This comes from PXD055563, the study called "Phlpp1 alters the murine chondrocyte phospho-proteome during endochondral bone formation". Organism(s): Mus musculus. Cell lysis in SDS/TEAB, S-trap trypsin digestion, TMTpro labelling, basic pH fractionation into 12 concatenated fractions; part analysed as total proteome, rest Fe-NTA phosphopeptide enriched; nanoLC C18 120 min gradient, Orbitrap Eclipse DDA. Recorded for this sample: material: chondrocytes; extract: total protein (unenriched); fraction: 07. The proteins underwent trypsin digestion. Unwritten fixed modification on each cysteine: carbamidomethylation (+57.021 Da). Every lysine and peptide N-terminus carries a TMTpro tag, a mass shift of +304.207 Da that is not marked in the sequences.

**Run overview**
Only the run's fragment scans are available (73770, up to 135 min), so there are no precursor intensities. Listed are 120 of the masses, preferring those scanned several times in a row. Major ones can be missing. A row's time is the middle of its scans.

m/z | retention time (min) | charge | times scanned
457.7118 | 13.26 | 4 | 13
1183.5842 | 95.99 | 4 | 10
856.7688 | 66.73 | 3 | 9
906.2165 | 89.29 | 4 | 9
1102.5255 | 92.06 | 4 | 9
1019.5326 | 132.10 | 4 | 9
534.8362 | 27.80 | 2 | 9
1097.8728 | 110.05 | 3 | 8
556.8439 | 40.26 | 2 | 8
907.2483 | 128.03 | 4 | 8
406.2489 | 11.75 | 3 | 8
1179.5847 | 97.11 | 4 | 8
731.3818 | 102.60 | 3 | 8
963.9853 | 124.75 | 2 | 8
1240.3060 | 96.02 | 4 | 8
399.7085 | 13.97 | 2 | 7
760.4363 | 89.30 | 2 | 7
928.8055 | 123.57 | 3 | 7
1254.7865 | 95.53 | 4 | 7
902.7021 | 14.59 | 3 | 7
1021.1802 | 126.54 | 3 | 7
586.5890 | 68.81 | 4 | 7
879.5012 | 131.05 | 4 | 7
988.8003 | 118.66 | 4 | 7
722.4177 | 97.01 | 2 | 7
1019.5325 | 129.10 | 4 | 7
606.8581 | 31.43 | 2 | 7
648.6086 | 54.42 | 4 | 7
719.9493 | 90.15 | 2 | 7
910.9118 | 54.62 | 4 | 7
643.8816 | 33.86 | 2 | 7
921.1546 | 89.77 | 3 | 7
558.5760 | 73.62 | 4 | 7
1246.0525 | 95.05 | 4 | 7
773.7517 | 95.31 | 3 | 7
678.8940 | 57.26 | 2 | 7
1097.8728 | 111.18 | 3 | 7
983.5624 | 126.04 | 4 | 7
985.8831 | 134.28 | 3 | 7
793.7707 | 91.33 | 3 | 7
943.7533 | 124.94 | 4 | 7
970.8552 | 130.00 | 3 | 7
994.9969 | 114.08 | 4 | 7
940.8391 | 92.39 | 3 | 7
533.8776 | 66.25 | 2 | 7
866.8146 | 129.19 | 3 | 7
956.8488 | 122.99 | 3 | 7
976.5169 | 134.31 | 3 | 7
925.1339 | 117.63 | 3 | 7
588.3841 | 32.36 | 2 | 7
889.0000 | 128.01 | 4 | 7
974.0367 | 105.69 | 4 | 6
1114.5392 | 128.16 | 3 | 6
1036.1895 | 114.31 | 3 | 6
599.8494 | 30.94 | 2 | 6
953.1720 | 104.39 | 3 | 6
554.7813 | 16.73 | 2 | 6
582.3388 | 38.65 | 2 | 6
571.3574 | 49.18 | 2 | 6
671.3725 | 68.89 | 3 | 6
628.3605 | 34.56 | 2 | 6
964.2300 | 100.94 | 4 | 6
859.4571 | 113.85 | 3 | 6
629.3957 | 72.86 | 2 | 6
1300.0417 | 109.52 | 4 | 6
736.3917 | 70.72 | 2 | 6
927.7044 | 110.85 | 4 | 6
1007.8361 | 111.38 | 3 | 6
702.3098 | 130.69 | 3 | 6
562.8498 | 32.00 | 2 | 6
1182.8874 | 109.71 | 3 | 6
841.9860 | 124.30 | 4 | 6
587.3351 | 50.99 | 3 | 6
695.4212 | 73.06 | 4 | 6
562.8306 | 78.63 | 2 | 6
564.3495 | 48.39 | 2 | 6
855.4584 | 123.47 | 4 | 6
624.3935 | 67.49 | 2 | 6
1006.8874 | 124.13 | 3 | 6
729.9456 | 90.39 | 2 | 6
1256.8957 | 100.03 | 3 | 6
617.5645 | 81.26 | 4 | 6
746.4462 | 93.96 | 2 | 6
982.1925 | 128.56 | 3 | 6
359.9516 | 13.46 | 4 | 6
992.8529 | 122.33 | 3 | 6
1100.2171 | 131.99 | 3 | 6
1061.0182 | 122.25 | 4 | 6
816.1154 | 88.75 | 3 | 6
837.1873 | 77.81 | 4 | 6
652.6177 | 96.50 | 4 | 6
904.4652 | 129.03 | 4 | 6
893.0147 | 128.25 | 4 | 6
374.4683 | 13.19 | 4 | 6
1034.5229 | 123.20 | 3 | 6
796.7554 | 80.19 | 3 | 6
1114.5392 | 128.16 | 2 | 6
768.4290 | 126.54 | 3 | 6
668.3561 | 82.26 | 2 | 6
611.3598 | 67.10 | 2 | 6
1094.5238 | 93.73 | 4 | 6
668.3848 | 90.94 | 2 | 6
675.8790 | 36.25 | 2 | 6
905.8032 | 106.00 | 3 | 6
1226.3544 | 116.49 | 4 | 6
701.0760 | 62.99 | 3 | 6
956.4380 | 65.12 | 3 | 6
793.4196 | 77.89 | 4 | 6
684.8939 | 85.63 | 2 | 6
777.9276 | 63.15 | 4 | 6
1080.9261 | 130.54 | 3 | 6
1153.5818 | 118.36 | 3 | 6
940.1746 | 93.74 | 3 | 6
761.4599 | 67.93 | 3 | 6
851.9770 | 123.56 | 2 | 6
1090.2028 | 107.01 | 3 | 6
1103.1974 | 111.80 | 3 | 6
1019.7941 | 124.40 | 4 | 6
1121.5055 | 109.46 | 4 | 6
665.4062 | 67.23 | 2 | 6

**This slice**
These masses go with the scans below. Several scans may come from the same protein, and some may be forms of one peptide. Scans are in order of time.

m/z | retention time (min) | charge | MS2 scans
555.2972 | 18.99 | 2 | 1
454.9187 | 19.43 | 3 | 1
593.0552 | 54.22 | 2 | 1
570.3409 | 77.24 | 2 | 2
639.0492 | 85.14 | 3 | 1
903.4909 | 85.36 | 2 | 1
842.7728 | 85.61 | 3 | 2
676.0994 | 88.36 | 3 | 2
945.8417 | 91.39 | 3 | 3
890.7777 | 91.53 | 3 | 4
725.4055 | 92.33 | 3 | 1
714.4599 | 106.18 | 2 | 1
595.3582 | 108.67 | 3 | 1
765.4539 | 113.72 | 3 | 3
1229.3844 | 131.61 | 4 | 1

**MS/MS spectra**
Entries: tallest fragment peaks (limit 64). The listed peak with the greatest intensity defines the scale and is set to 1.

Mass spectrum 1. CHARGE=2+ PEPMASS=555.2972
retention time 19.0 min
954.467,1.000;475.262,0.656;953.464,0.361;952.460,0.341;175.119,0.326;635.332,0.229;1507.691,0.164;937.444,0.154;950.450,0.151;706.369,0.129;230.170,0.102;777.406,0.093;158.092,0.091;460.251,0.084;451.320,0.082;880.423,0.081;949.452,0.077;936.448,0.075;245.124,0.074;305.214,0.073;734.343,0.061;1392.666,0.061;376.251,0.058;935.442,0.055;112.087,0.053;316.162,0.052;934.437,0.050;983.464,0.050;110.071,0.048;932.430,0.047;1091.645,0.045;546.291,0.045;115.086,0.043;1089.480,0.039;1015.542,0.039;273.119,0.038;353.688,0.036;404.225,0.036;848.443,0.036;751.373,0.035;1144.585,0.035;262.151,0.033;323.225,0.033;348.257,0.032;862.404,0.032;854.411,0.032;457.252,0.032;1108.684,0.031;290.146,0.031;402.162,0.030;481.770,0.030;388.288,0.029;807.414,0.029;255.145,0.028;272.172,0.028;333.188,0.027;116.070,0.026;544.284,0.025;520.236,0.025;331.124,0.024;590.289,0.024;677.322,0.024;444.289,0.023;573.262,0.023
Top hit: AGSDAAASR, almost certain, 99%
Peak annotations:
- y5+, 475.262
- y1+, 175.119
- b4+, 635.332
- b5+, 706.369
- b6+, 777.406
- y1-NH3+, 158.092
- y2-NH3+, 245.124
- whole tag, 305.214
- y8+, 734.343
- b1+, 376.251
- imm(R-NH3), 112.087
- y3-NH3+, 316.162
- prec-H2O++, 546.291
- y4+, 404.225
- b7+, 848.443
- y2+, 262.151
- a1+, 348.257
- y5-H2O+, 457.252
- y3+, 333.188
- int(GSDA), 331.124
- y6+, 590.289
- y7+, 677.322
- y6-NH3+, 573.262

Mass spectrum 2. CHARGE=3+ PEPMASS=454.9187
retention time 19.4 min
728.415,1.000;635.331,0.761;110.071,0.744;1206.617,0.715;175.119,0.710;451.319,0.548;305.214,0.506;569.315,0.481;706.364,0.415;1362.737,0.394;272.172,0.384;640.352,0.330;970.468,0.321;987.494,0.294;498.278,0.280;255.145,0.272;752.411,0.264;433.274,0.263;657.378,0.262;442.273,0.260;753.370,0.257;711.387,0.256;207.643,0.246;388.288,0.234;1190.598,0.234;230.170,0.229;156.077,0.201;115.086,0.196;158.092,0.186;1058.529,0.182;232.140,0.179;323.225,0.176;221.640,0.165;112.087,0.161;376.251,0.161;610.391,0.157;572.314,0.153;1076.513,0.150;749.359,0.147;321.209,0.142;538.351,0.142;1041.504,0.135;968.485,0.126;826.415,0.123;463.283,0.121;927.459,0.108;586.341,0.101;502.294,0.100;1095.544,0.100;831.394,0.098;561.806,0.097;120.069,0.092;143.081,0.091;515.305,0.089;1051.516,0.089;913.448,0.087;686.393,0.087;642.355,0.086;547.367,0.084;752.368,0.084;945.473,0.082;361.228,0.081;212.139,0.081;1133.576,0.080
Compared with scan 1, the neutral mass is about 253.15 Da heavier. Recurring here: that scan's b1+, b4+, b5+ and y1+. Shifted by that mass: scan 1's y2+ to 515.305 (y4+ here), y3+ to 586.341 (y5+ here), y4+ to 657.378 (y6+ here), y5+ to 728.415 (y7+ here), y8+ to 987.494 (y10+ here).
Top hit: AGSDAAASRPR, almost certain, 99%
Peak annotations:
- y7+, 728.415
- b4+, 635.331
- y1+, 175.119
- whole tag, 305.214
- y5-NH3+, 569.315
- b5+, 706.364
- prec+, 1362.737
- y2+, 272.172
- y6-NH3+, 640.352
- y10-NH3+, 970.468
- y10+, 987.494
- y4-NH3+, 498.278
- y2-NH3+, 255.145
- b2+, 433.274
- y6+, 657.378
- y7-NH3+, 711.387
- int(AA-CO), 115.086
- y1-NH3+, 158.092
- imm(R-NH3), 112.087
- b1+, 376.251
- y8-NH3+, 826.415
- y5+, 586.341
- b3-H2O+, 502.294
- int(AA), 143.081
- y4+, 515.305
- y9-NH3+, 913.448

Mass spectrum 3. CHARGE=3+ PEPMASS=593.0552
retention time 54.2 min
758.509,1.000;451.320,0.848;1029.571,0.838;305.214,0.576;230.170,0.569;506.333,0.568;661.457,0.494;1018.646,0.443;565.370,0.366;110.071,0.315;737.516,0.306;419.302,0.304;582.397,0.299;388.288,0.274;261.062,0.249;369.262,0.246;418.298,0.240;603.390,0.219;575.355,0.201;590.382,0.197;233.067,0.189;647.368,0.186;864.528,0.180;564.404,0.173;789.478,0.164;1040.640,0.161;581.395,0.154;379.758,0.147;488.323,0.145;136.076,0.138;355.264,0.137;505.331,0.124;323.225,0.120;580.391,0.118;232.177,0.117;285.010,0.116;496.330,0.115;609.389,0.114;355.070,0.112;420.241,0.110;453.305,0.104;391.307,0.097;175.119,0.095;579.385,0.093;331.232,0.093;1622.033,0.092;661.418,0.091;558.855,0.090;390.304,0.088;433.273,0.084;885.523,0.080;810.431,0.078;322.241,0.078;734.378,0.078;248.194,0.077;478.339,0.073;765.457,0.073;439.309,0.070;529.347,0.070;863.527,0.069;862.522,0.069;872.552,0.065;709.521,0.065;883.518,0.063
Top hit: KPANPPIK, almost certain, 99%
Peak annotations:
- y4+, 758.509
- y1+, 451.320
- whole tag, 305.214
- y3+, 661.457
- b1+, 737.516
- b1++, 369.262
- y2+, 564.404
- y7+, 1040.640
- y4++, 379.758
- b3++, 453.305
- y3++, 331.232
- b5++, 558.855
- y5+, 872.552
- a1+, 709.521

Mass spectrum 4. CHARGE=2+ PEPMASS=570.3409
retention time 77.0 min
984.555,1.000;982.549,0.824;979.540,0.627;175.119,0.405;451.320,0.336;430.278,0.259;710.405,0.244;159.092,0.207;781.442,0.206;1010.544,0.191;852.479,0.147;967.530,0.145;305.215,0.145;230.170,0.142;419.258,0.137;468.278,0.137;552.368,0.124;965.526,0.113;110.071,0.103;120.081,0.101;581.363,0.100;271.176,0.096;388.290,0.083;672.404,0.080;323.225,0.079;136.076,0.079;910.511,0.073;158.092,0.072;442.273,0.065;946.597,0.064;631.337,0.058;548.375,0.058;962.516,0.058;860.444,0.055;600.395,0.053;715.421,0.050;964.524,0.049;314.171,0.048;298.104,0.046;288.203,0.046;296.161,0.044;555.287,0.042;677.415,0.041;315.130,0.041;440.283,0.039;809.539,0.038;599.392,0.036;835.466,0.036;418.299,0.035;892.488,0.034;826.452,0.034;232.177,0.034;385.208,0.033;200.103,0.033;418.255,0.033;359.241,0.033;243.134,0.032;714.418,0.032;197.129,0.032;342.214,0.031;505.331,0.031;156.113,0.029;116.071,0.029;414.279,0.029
Top hit: YLEAAIR, about even, 60%; or YLEAALR, less likely, 25%; or YIEAAIR, less likely, 10%
Peak annotations (top candidate):
- y1+, 175.119
- y4+, 430.278
- b3+, 710.405
- b4+, 781.442
- b5+, 852.479
- whole tag, 305.215
- b1+, 468.278
- b2+, 581.363
- y2-NH3+, 271.176
- y6+, 672.404
- imm(Y), 136.076
- y1-NH3+, 158.092
- int(LEA), 314.171
- y2+, 288.203
- int(LEA-H2O), 296.161
- a1+, 440.283
- int(LEAA), 385.208
- y3+, 359.241
- y3-NH3+, 342.214

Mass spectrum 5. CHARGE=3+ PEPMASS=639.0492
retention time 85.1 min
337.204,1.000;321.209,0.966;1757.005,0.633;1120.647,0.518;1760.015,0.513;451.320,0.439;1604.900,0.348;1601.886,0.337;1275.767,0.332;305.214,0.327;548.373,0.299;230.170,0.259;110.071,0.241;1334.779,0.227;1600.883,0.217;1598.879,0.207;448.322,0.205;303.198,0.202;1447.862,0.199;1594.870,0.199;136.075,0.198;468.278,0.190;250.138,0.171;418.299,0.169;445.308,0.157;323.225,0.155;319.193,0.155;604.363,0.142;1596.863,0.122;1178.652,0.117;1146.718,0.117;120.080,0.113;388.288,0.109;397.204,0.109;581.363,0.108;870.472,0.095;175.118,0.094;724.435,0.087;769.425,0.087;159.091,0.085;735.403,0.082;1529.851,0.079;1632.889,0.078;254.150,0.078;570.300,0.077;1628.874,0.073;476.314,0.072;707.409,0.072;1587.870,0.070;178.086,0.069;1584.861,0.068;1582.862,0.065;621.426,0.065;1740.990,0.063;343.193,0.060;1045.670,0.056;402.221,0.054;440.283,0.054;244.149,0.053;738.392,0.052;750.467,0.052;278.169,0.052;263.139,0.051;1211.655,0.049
Top hit: YLGMTLVERPK, almost certain, 99%
Peak annotations:
- y1+, 451.320
- whole tag, 305.214
- y2+, 548.373
- y9+, 1334.779
- y10+, 1447.862
- imm(Y), 136.075
- b1+, 468.278
- y7+, 1146.718
- b2+, 581.363
- b5+, 870.472
- y10++, 724.435
- b4+, 769.425
- y6+, 1045.670
- a1+, 440.283

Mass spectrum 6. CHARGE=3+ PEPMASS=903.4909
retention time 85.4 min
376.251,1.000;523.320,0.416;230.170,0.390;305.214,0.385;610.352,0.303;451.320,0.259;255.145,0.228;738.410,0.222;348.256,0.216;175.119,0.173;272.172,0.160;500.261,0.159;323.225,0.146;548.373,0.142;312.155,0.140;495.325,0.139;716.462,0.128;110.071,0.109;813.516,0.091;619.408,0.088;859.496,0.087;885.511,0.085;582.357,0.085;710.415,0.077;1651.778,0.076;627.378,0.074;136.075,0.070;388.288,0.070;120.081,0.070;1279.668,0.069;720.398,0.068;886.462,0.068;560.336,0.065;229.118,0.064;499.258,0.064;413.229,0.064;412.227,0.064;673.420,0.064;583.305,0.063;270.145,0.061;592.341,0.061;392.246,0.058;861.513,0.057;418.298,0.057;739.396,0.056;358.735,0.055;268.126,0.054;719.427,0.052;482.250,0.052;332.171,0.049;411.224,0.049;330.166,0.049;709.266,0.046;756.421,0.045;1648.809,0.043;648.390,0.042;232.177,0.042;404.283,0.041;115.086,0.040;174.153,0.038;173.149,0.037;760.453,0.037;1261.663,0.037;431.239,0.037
Top hit: SPALSSTTTEPTSLMSPPPAK, highly likely, 90%
Peak annotations:
- whole tag, 305.214
- y1+, 451.320
- y4+, 716.462
- y5+, 813.516
- y3+, 619.408
- b10+, 1279.668
- b3+, 560.336
- b4+, 673.420
- b1+, 392.246
- y4++, 358.735
- b5+, 760.453
- b10-H2O+, 1261.663

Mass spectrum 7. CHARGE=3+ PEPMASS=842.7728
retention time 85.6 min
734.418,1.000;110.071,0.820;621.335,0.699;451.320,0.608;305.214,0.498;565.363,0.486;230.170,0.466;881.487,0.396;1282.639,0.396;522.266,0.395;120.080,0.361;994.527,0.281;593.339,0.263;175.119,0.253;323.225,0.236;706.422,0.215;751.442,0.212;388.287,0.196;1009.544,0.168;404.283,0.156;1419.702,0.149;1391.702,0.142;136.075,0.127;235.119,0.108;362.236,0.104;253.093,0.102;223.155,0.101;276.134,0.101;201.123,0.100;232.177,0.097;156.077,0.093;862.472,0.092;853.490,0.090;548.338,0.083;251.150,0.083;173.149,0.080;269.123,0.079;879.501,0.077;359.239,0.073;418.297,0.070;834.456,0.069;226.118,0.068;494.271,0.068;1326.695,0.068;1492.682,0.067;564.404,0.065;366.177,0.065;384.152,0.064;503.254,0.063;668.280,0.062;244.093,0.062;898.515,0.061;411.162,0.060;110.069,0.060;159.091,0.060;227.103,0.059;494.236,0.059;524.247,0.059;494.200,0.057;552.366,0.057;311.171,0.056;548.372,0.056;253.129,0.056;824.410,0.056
Top hit: GCVIFQGTDHIDQWNK, almost certain, 99%
Peak annotations:
- b4+, 734.418
- imm(H), 110.071
- b3+, 621.335
- y1+, 451.320
- whole tag, 305.214
- y2+, 565.363
- b5+, 881.487
- b9+, 1282.639
- b2+, 522.266
- imm(F), 120.080
- y5+, 994.527
- a3+, 593.339
- a4+, 706.422
- y3+, 751.442
- b6+, 1009.544
- b10+, 1419.702
- a10+, 1391.702
- b1+, 362.236
- int(DH), 253.093
- int(HI-CO), 223.155
- int(FQ), 276.134
- y4-NH3+, 862.472
- a5+, 853.490
- y2-NH3+, 548.338
- int(HI), 251.150
- y4+, 879.501
- a2+, 494.271
- int(DHI), 366.177
- int(DQ), 244.093
- int(GTDH), 411.162
- imm(W), 159.091
- int(HIDQ), 494.236
- b12++, 824.410

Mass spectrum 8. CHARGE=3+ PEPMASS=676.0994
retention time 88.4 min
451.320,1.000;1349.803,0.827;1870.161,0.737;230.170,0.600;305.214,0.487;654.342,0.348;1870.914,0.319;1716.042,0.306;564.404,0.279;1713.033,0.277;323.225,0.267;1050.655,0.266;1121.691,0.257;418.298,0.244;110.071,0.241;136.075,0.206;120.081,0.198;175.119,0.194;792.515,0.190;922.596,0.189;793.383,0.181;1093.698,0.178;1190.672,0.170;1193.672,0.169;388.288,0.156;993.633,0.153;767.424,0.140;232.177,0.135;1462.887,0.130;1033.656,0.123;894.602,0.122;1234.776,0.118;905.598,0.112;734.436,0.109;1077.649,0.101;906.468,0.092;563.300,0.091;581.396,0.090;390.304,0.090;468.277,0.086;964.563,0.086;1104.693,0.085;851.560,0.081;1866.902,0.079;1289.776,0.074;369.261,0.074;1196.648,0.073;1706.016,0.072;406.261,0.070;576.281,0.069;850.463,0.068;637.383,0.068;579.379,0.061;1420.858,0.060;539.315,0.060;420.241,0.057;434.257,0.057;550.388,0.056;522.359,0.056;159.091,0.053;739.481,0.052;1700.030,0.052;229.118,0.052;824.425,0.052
Top hit: KNAAGALDLLK, almost certain, 99%
Peak annotations:
- y1+, 451.320
- b8+, 1349.803
- whole tag, 305.214
- y2+, 564.404
- b5+, 1050.655
- b6+, 1121.691
- y4+, 792.515
- b3+, 922.596
- a6+, 1093.698
- b4+, 993.633
- b9+, 1462.887
- y7+, 1033.656
- a3+, 894.602
- b7+, 1234.776
- y5+, 905.598
- y8+, 1104.693
- b2+, 851.560
- y10+, 1289.776
- b1++, 369.261

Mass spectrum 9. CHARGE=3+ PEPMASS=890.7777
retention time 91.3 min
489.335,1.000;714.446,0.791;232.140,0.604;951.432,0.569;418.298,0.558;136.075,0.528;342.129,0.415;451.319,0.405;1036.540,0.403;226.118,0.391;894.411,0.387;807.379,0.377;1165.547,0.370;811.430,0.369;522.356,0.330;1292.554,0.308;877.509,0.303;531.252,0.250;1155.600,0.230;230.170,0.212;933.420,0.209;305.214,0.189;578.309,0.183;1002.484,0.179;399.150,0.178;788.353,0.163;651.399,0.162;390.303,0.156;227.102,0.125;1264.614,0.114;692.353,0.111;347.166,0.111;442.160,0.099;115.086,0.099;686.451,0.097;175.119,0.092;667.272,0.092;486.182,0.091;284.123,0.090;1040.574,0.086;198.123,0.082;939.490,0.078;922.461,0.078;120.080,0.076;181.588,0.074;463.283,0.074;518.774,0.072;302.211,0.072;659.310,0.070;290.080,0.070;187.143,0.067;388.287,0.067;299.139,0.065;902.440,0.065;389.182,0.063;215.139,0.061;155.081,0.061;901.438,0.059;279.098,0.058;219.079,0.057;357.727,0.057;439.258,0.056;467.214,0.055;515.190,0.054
Top hit: IAPQYYDMSNFPQCEAK, almost certain, 99%
Peak annotations:
- b2+, 489.335
- b4+, 714.446
- b1+, 418.298
- imm(Y), 136.075
- y1+, 451.319
- y6+, 1036.540
- int(PQ), 226.118
- y4+, 811.430
- y2+, 522.356
- b5+, 877.509
- b7+, 1155.600
- whole tag, 305.214
- y3+, 651.399
- a1+, 390.303
- int(YYD), 442.160
- a4+, 686.451
- int(PQYYD), 667.272
- b6+, 1040.574
- int(PQ-CO), 198.123
- y5+, 939.490
- y5-NH3+, 922.461
- imm(F), 120.080
- y6++, 518.774
- int(CE), 290.080
- int(PQY), 389.182
- int(YD), 279.098
- int(MS), 219.079
- int(PQCE), 515.190

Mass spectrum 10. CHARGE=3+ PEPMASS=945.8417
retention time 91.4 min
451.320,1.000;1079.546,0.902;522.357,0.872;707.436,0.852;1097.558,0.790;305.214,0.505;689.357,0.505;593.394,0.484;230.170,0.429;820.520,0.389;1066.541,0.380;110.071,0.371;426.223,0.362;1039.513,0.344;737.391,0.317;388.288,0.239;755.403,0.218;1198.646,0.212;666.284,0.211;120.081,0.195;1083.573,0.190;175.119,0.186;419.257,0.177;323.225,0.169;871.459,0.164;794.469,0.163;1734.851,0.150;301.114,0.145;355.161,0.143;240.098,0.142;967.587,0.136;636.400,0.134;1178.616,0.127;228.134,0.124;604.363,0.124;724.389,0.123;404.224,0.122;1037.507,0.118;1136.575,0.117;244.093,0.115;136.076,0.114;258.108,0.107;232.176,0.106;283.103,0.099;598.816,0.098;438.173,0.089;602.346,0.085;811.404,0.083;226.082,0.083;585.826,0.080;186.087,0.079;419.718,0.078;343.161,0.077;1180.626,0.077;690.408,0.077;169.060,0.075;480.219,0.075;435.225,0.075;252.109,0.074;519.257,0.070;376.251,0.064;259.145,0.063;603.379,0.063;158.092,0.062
Top hit: no peptide assigned

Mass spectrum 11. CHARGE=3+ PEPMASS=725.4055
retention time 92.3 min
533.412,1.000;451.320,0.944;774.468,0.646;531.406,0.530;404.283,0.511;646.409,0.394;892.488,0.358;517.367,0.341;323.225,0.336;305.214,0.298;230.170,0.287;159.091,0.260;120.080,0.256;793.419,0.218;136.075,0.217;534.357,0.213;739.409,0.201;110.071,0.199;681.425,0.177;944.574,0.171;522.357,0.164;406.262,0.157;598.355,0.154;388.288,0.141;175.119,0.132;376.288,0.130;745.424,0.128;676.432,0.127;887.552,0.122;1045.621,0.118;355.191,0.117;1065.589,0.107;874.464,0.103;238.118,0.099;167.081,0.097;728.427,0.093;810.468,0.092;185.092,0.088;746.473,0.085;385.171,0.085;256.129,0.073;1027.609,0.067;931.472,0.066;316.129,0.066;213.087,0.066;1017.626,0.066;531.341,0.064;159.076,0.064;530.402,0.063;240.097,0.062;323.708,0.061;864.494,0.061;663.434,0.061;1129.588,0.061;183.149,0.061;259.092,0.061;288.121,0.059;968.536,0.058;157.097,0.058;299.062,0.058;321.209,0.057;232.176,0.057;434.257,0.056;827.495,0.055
Top hit: VIEQLGTPSAEFM[+15.9949]K, almost certain, 99%
Peak annotations:
- y1+, 451.320
- b4+, 774.468
- b1+, 404.283
- b3+, 646.409
- b2+, 517.367
- whole tag, 305.214
- imm(F), 120.080
- y2-CH4SO+, 534.357
- y3-CH4SO+, 681.425
- b6+, 944.574
- y2+, 598.355
- a1+, 376.288
- y3+, 745.424
- b5+, 887.552
- b7+, 1045.621
- y7-CH4SO+, 1065.589
- y4+, 874.464
- int(GTP-H2O), 238.118
- y4-CH4SO+, 810.468
- a4+, 746.473
- int(PSAE), 385.171
- int(GTP), 256.129
- b7-H2O+, 1027.609
- a7+, 1017.626
- y7+, 1129.588
- int(SAE), 288.121
- y6-CH4SO+, 968.536

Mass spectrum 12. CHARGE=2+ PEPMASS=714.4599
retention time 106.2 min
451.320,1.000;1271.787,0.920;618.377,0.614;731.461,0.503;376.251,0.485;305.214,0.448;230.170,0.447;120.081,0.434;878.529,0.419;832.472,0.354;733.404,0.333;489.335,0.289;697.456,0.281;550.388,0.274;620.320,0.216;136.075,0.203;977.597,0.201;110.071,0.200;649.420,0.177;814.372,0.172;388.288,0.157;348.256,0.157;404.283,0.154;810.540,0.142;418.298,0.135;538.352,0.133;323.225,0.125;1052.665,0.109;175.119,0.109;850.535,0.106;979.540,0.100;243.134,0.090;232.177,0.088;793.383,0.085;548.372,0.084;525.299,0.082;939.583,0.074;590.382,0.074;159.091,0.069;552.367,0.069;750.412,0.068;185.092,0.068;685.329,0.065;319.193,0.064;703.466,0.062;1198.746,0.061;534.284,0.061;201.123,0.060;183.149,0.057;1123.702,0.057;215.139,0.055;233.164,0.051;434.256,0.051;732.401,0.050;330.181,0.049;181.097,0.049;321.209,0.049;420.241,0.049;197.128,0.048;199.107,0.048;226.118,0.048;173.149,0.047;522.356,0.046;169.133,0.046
Top hit: ALELFVK, almost certain, 99%
Peak annotations:
- y1+, 451.320
- b3+, 618.377
- b4+, 731.461
- b1+, 376.251
- whole tag, 305.214
- imm(F), 120.081
- b5+, 878.529
- b2+, 489.335
- y3+, 697.456
- y2+, 550.388
- b6+, 977.597
- a1+, 348.256
- y4+, 810.540
- y6+, 1052.665
- a5+, 850.535
- int(LE), 243.134
- y5+, 939.583
- a3+, 590.382
- a4+, 703.466
- int(LE-CO), 215.139

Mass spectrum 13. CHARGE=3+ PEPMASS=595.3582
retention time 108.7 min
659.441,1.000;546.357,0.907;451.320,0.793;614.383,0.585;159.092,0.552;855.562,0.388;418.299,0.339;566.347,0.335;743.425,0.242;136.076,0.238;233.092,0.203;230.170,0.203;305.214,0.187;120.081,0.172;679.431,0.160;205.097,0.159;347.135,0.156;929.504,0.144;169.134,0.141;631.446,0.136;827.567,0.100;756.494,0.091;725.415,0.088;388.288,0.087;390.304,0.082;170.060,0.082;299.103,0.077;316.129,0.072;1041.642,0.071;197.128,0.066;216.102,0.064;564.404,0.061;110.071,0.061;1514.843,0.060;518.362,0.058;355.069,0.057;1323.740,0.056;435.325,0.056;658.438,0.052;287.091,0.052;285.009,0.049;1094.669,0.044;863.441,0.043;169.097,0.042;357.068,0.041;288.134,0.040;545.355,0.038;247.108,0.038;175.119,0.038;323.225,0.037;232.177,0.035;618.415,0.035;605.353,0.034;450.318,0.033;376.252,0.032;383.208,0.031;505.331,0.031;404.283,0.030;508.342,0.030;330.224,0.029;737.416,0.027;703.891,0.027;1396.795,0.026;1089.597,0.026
Top hit: LQLPVWEYK, almost certain, 99%
Peak annotations:
- b3+, 659.441
- b2+, 546.357
- y1+, 451.320
- y2+, 614.383
- imm(W), 159.092
- b5+, 855.562
- b1+, 418.299
- y3+, 743.425
- imm(Y), 136.076
- whole tag, 305.214
- y4+, 929.504
- int(PV-CO), 169.134
- a3+, 631.446
- a5+, 827.567
- b4+, 756.494
- y3-H2O+, 725.415
- a1+, 390.304
- int(WE), 316.129
- b6+, 1041.642
- int(PV), 197.128
- a2+, 518.362
- int(WE-CO), 288.134
- int(PVW), 383.208

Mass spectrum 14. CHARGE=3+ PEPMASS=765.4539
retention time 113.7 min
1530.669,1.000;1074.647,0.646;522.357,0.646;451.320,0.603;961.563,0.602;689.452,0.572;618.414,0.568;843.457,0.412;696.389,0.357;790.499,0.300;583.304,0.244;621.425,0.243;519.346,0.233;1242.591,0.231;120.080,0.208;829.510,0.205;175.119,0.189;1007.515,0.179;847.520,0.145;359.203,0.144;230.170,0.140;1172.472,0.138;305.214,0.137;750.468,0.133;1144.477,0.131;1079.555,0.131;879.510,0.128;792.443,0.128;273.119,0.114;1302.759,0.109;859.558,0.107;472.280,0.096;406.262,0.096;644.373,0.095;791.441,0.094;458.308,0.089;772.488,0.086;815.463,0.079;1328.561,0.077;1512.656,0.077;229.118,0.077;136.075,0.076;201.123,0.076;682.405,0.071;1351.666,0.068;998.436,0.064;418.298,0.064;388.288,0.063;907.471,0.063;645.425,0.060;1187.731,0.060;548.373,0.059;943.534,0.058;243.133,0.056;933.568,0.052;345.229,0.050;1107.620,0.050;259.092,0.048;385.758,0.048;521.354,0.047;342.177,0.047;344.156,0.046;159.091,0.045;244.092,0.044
Top hit: TLVATGNLLDLEEVAK, almost certain, 99%
Peak annotations:
- b8+, 1074.647
- y2+, 522.357
- y1+, 451.320
- b7+, 961.563
- b4+, 689.452
- b3+, 618.414
- b5+, 790.499
- y3+, 621.425
- b2+, 519.346
- b6-H2O+, 829.510
- b6+, 847.520
- whole tag, 305.214
- y4+, 750.468
- y5+, 879.510
- int(TGN), 273.119
- b10+, 1302.759
- b1+, 406.262
- b5-H2O+, 772.488
- int(LD), 229.118
- int(LD-CO), 201.123
- b9+, 1187.731
- int(LE), 243.133
- a7+, 933.568
- y7+, 1107.620
- int(EE), 259.092
- int(ATGN), 344.156

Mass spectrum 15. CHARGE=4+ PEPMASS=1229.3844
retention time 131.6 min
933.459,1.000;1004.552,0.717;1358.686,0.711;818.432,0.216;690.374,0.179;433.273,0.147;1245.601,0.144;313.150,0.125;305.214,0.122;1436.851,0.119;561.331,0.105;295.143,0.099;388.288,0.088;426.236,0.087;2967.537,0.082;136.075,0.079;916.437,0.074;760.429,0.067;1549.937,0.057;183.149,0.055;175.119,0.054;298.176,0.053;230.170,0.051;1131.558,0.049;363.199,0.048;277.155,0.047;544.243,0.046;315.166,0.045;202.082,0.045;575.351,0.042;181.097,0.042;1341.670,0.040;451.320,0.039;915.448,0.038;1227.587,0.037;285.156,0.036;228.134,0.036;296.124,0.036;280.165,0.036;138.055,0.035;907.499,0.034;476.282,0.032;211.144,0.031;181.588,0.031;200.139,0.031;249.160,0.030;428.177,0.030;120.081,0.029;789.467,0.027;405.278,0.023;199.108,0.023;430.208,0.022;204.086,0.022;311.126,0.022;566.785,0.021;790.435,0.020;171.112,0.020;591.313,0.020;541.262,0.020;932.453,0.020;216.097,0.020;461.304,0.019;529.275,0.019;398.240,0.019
Top hit: QQEQDPTNLYISNLPLSMDEQELENMLKPFGQVISTR, highly likely, 90%
Peak annotations:
- b5+, 933.459
- y9+, 1004.552
- b9+, 1358.686
- b4+, 818.432
- b3+, 690.374
- b1+, 433.273
- b8+, 1245.601
- int(PTN), 313.150
- whole tag, 305.214
- y10+, 1436.851
- b2+, 561.331
- int(PTNL), 426.236
- imm(Y), 136.075
- b5-NH3+, 916.437
- y7+, 760.429
- y11+, 1549.937
- int(LP-CO), 183.149
- y1+, 175.119
- int(PLS), 298.176
- b7+, 1131.558
- y3+, 363.199
- int(LY), 277.155
- int(PLSMD), 544.243
- int(ISN), 315.166
- int(SN), 202.082
- y5+, 575.351
- int(PT-H2O), 181.097
- b9-NH3+, 1341.670
- b5-H2O+, 915.448
- b8-H2O+, 1227.587
- int(GQV), 285.156
- int(NL), 228.134
- int(PLS-H2O), 280.165
- y8+, 907.499
- y4+, 476.282
- int(LP), 211.144
- int(NL-CO), 200.139
- int(LY-CO), 249.160
- int(DPTN), 428.177
- imm(F), 120.081
- a1+, 405.278
- int(PT), 199.108
- int(PFGQ), 430.208
- a4+, 790.435
- int(PT-CO), 171.112
- int(TN), 216.097
- int(PFGQV), 529.275
- int(GQVI), 398.240

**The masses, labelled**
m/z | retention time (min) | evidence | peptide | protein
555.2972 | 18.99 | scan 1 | AGSDAAASR | Rpl6
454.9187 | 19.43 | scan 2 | AGSDAAASRPR | Rpl6
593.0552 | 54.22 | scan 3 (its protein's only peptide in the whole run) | KPANPPIK | Morc2a (rests on one peptide)
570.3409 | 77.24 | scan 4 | YLEAAIR (I or L uncertain) | Dhx15 (or a close relative)
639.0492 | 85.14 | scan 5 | YLGMTLVERPK | Ldlrap1
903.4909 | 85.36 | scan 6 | SPALSSTTTEPTSLMSPPPAK | Usp36
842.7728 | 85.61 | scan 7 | GCVIFQGTDHIDQWNK | a variant or close relative of Mapk9
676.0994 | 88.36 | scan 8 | KNAAGALDLLK | Tcea1
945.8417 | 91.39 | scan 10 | no label | -
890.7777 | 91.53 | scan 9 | IAPQYYDMSNFPQCEAK | Dhx15
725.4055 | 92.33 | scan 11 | VIEQLGTPSAEFM[+15.9949]K | Mapk9
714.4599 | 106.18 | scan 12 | ALELFVK | Usp36
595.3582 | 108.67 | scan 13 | LQLPVWEYK | Dhx15
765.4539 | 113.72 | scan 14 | TLVATGNLLDLEEVAK | Ldlrap1
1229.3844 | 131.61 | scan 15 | QQEQDPTNLYISNLPLSMDEQELENMLKPFGQVISTR | Rbms1

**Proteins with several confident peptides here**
- Scans 1 and 2: 2 peptides of Large ribosomal subunit protein eL6 (Rpl6, P47911). These scans cover residues 19-29 of its 296 residues.
- Scans 4, 9 and 13: 3 peptides of ATP-dependent RNA helicase DHX15 (Dhx15, O35286). These scans cover residues 135-143, 331-337 and 761-777 of its 795 residues. 1 of the peptides could also come from a close relative.
- Scans 5 and 14: 2 peptides of Low density lipoprotein receptor adapter protein 1 (Ldlrap1, Q8C142). These scans cover residues 51-61 and 204-219 of its 308 residues.
- Scans 6 and 12: 2 peptides of Ubiquitin carboxyl-terminal hydrolase 36 (Usp36, B1AQJ2). These scans cover residues 284-290 and 663-683 of its 1098 residues.
- Scans 7 and 11: 2 peptides of Mitogen-activated protein kinase 9 (Mapk9, Q9WTU6) or of its close relatives.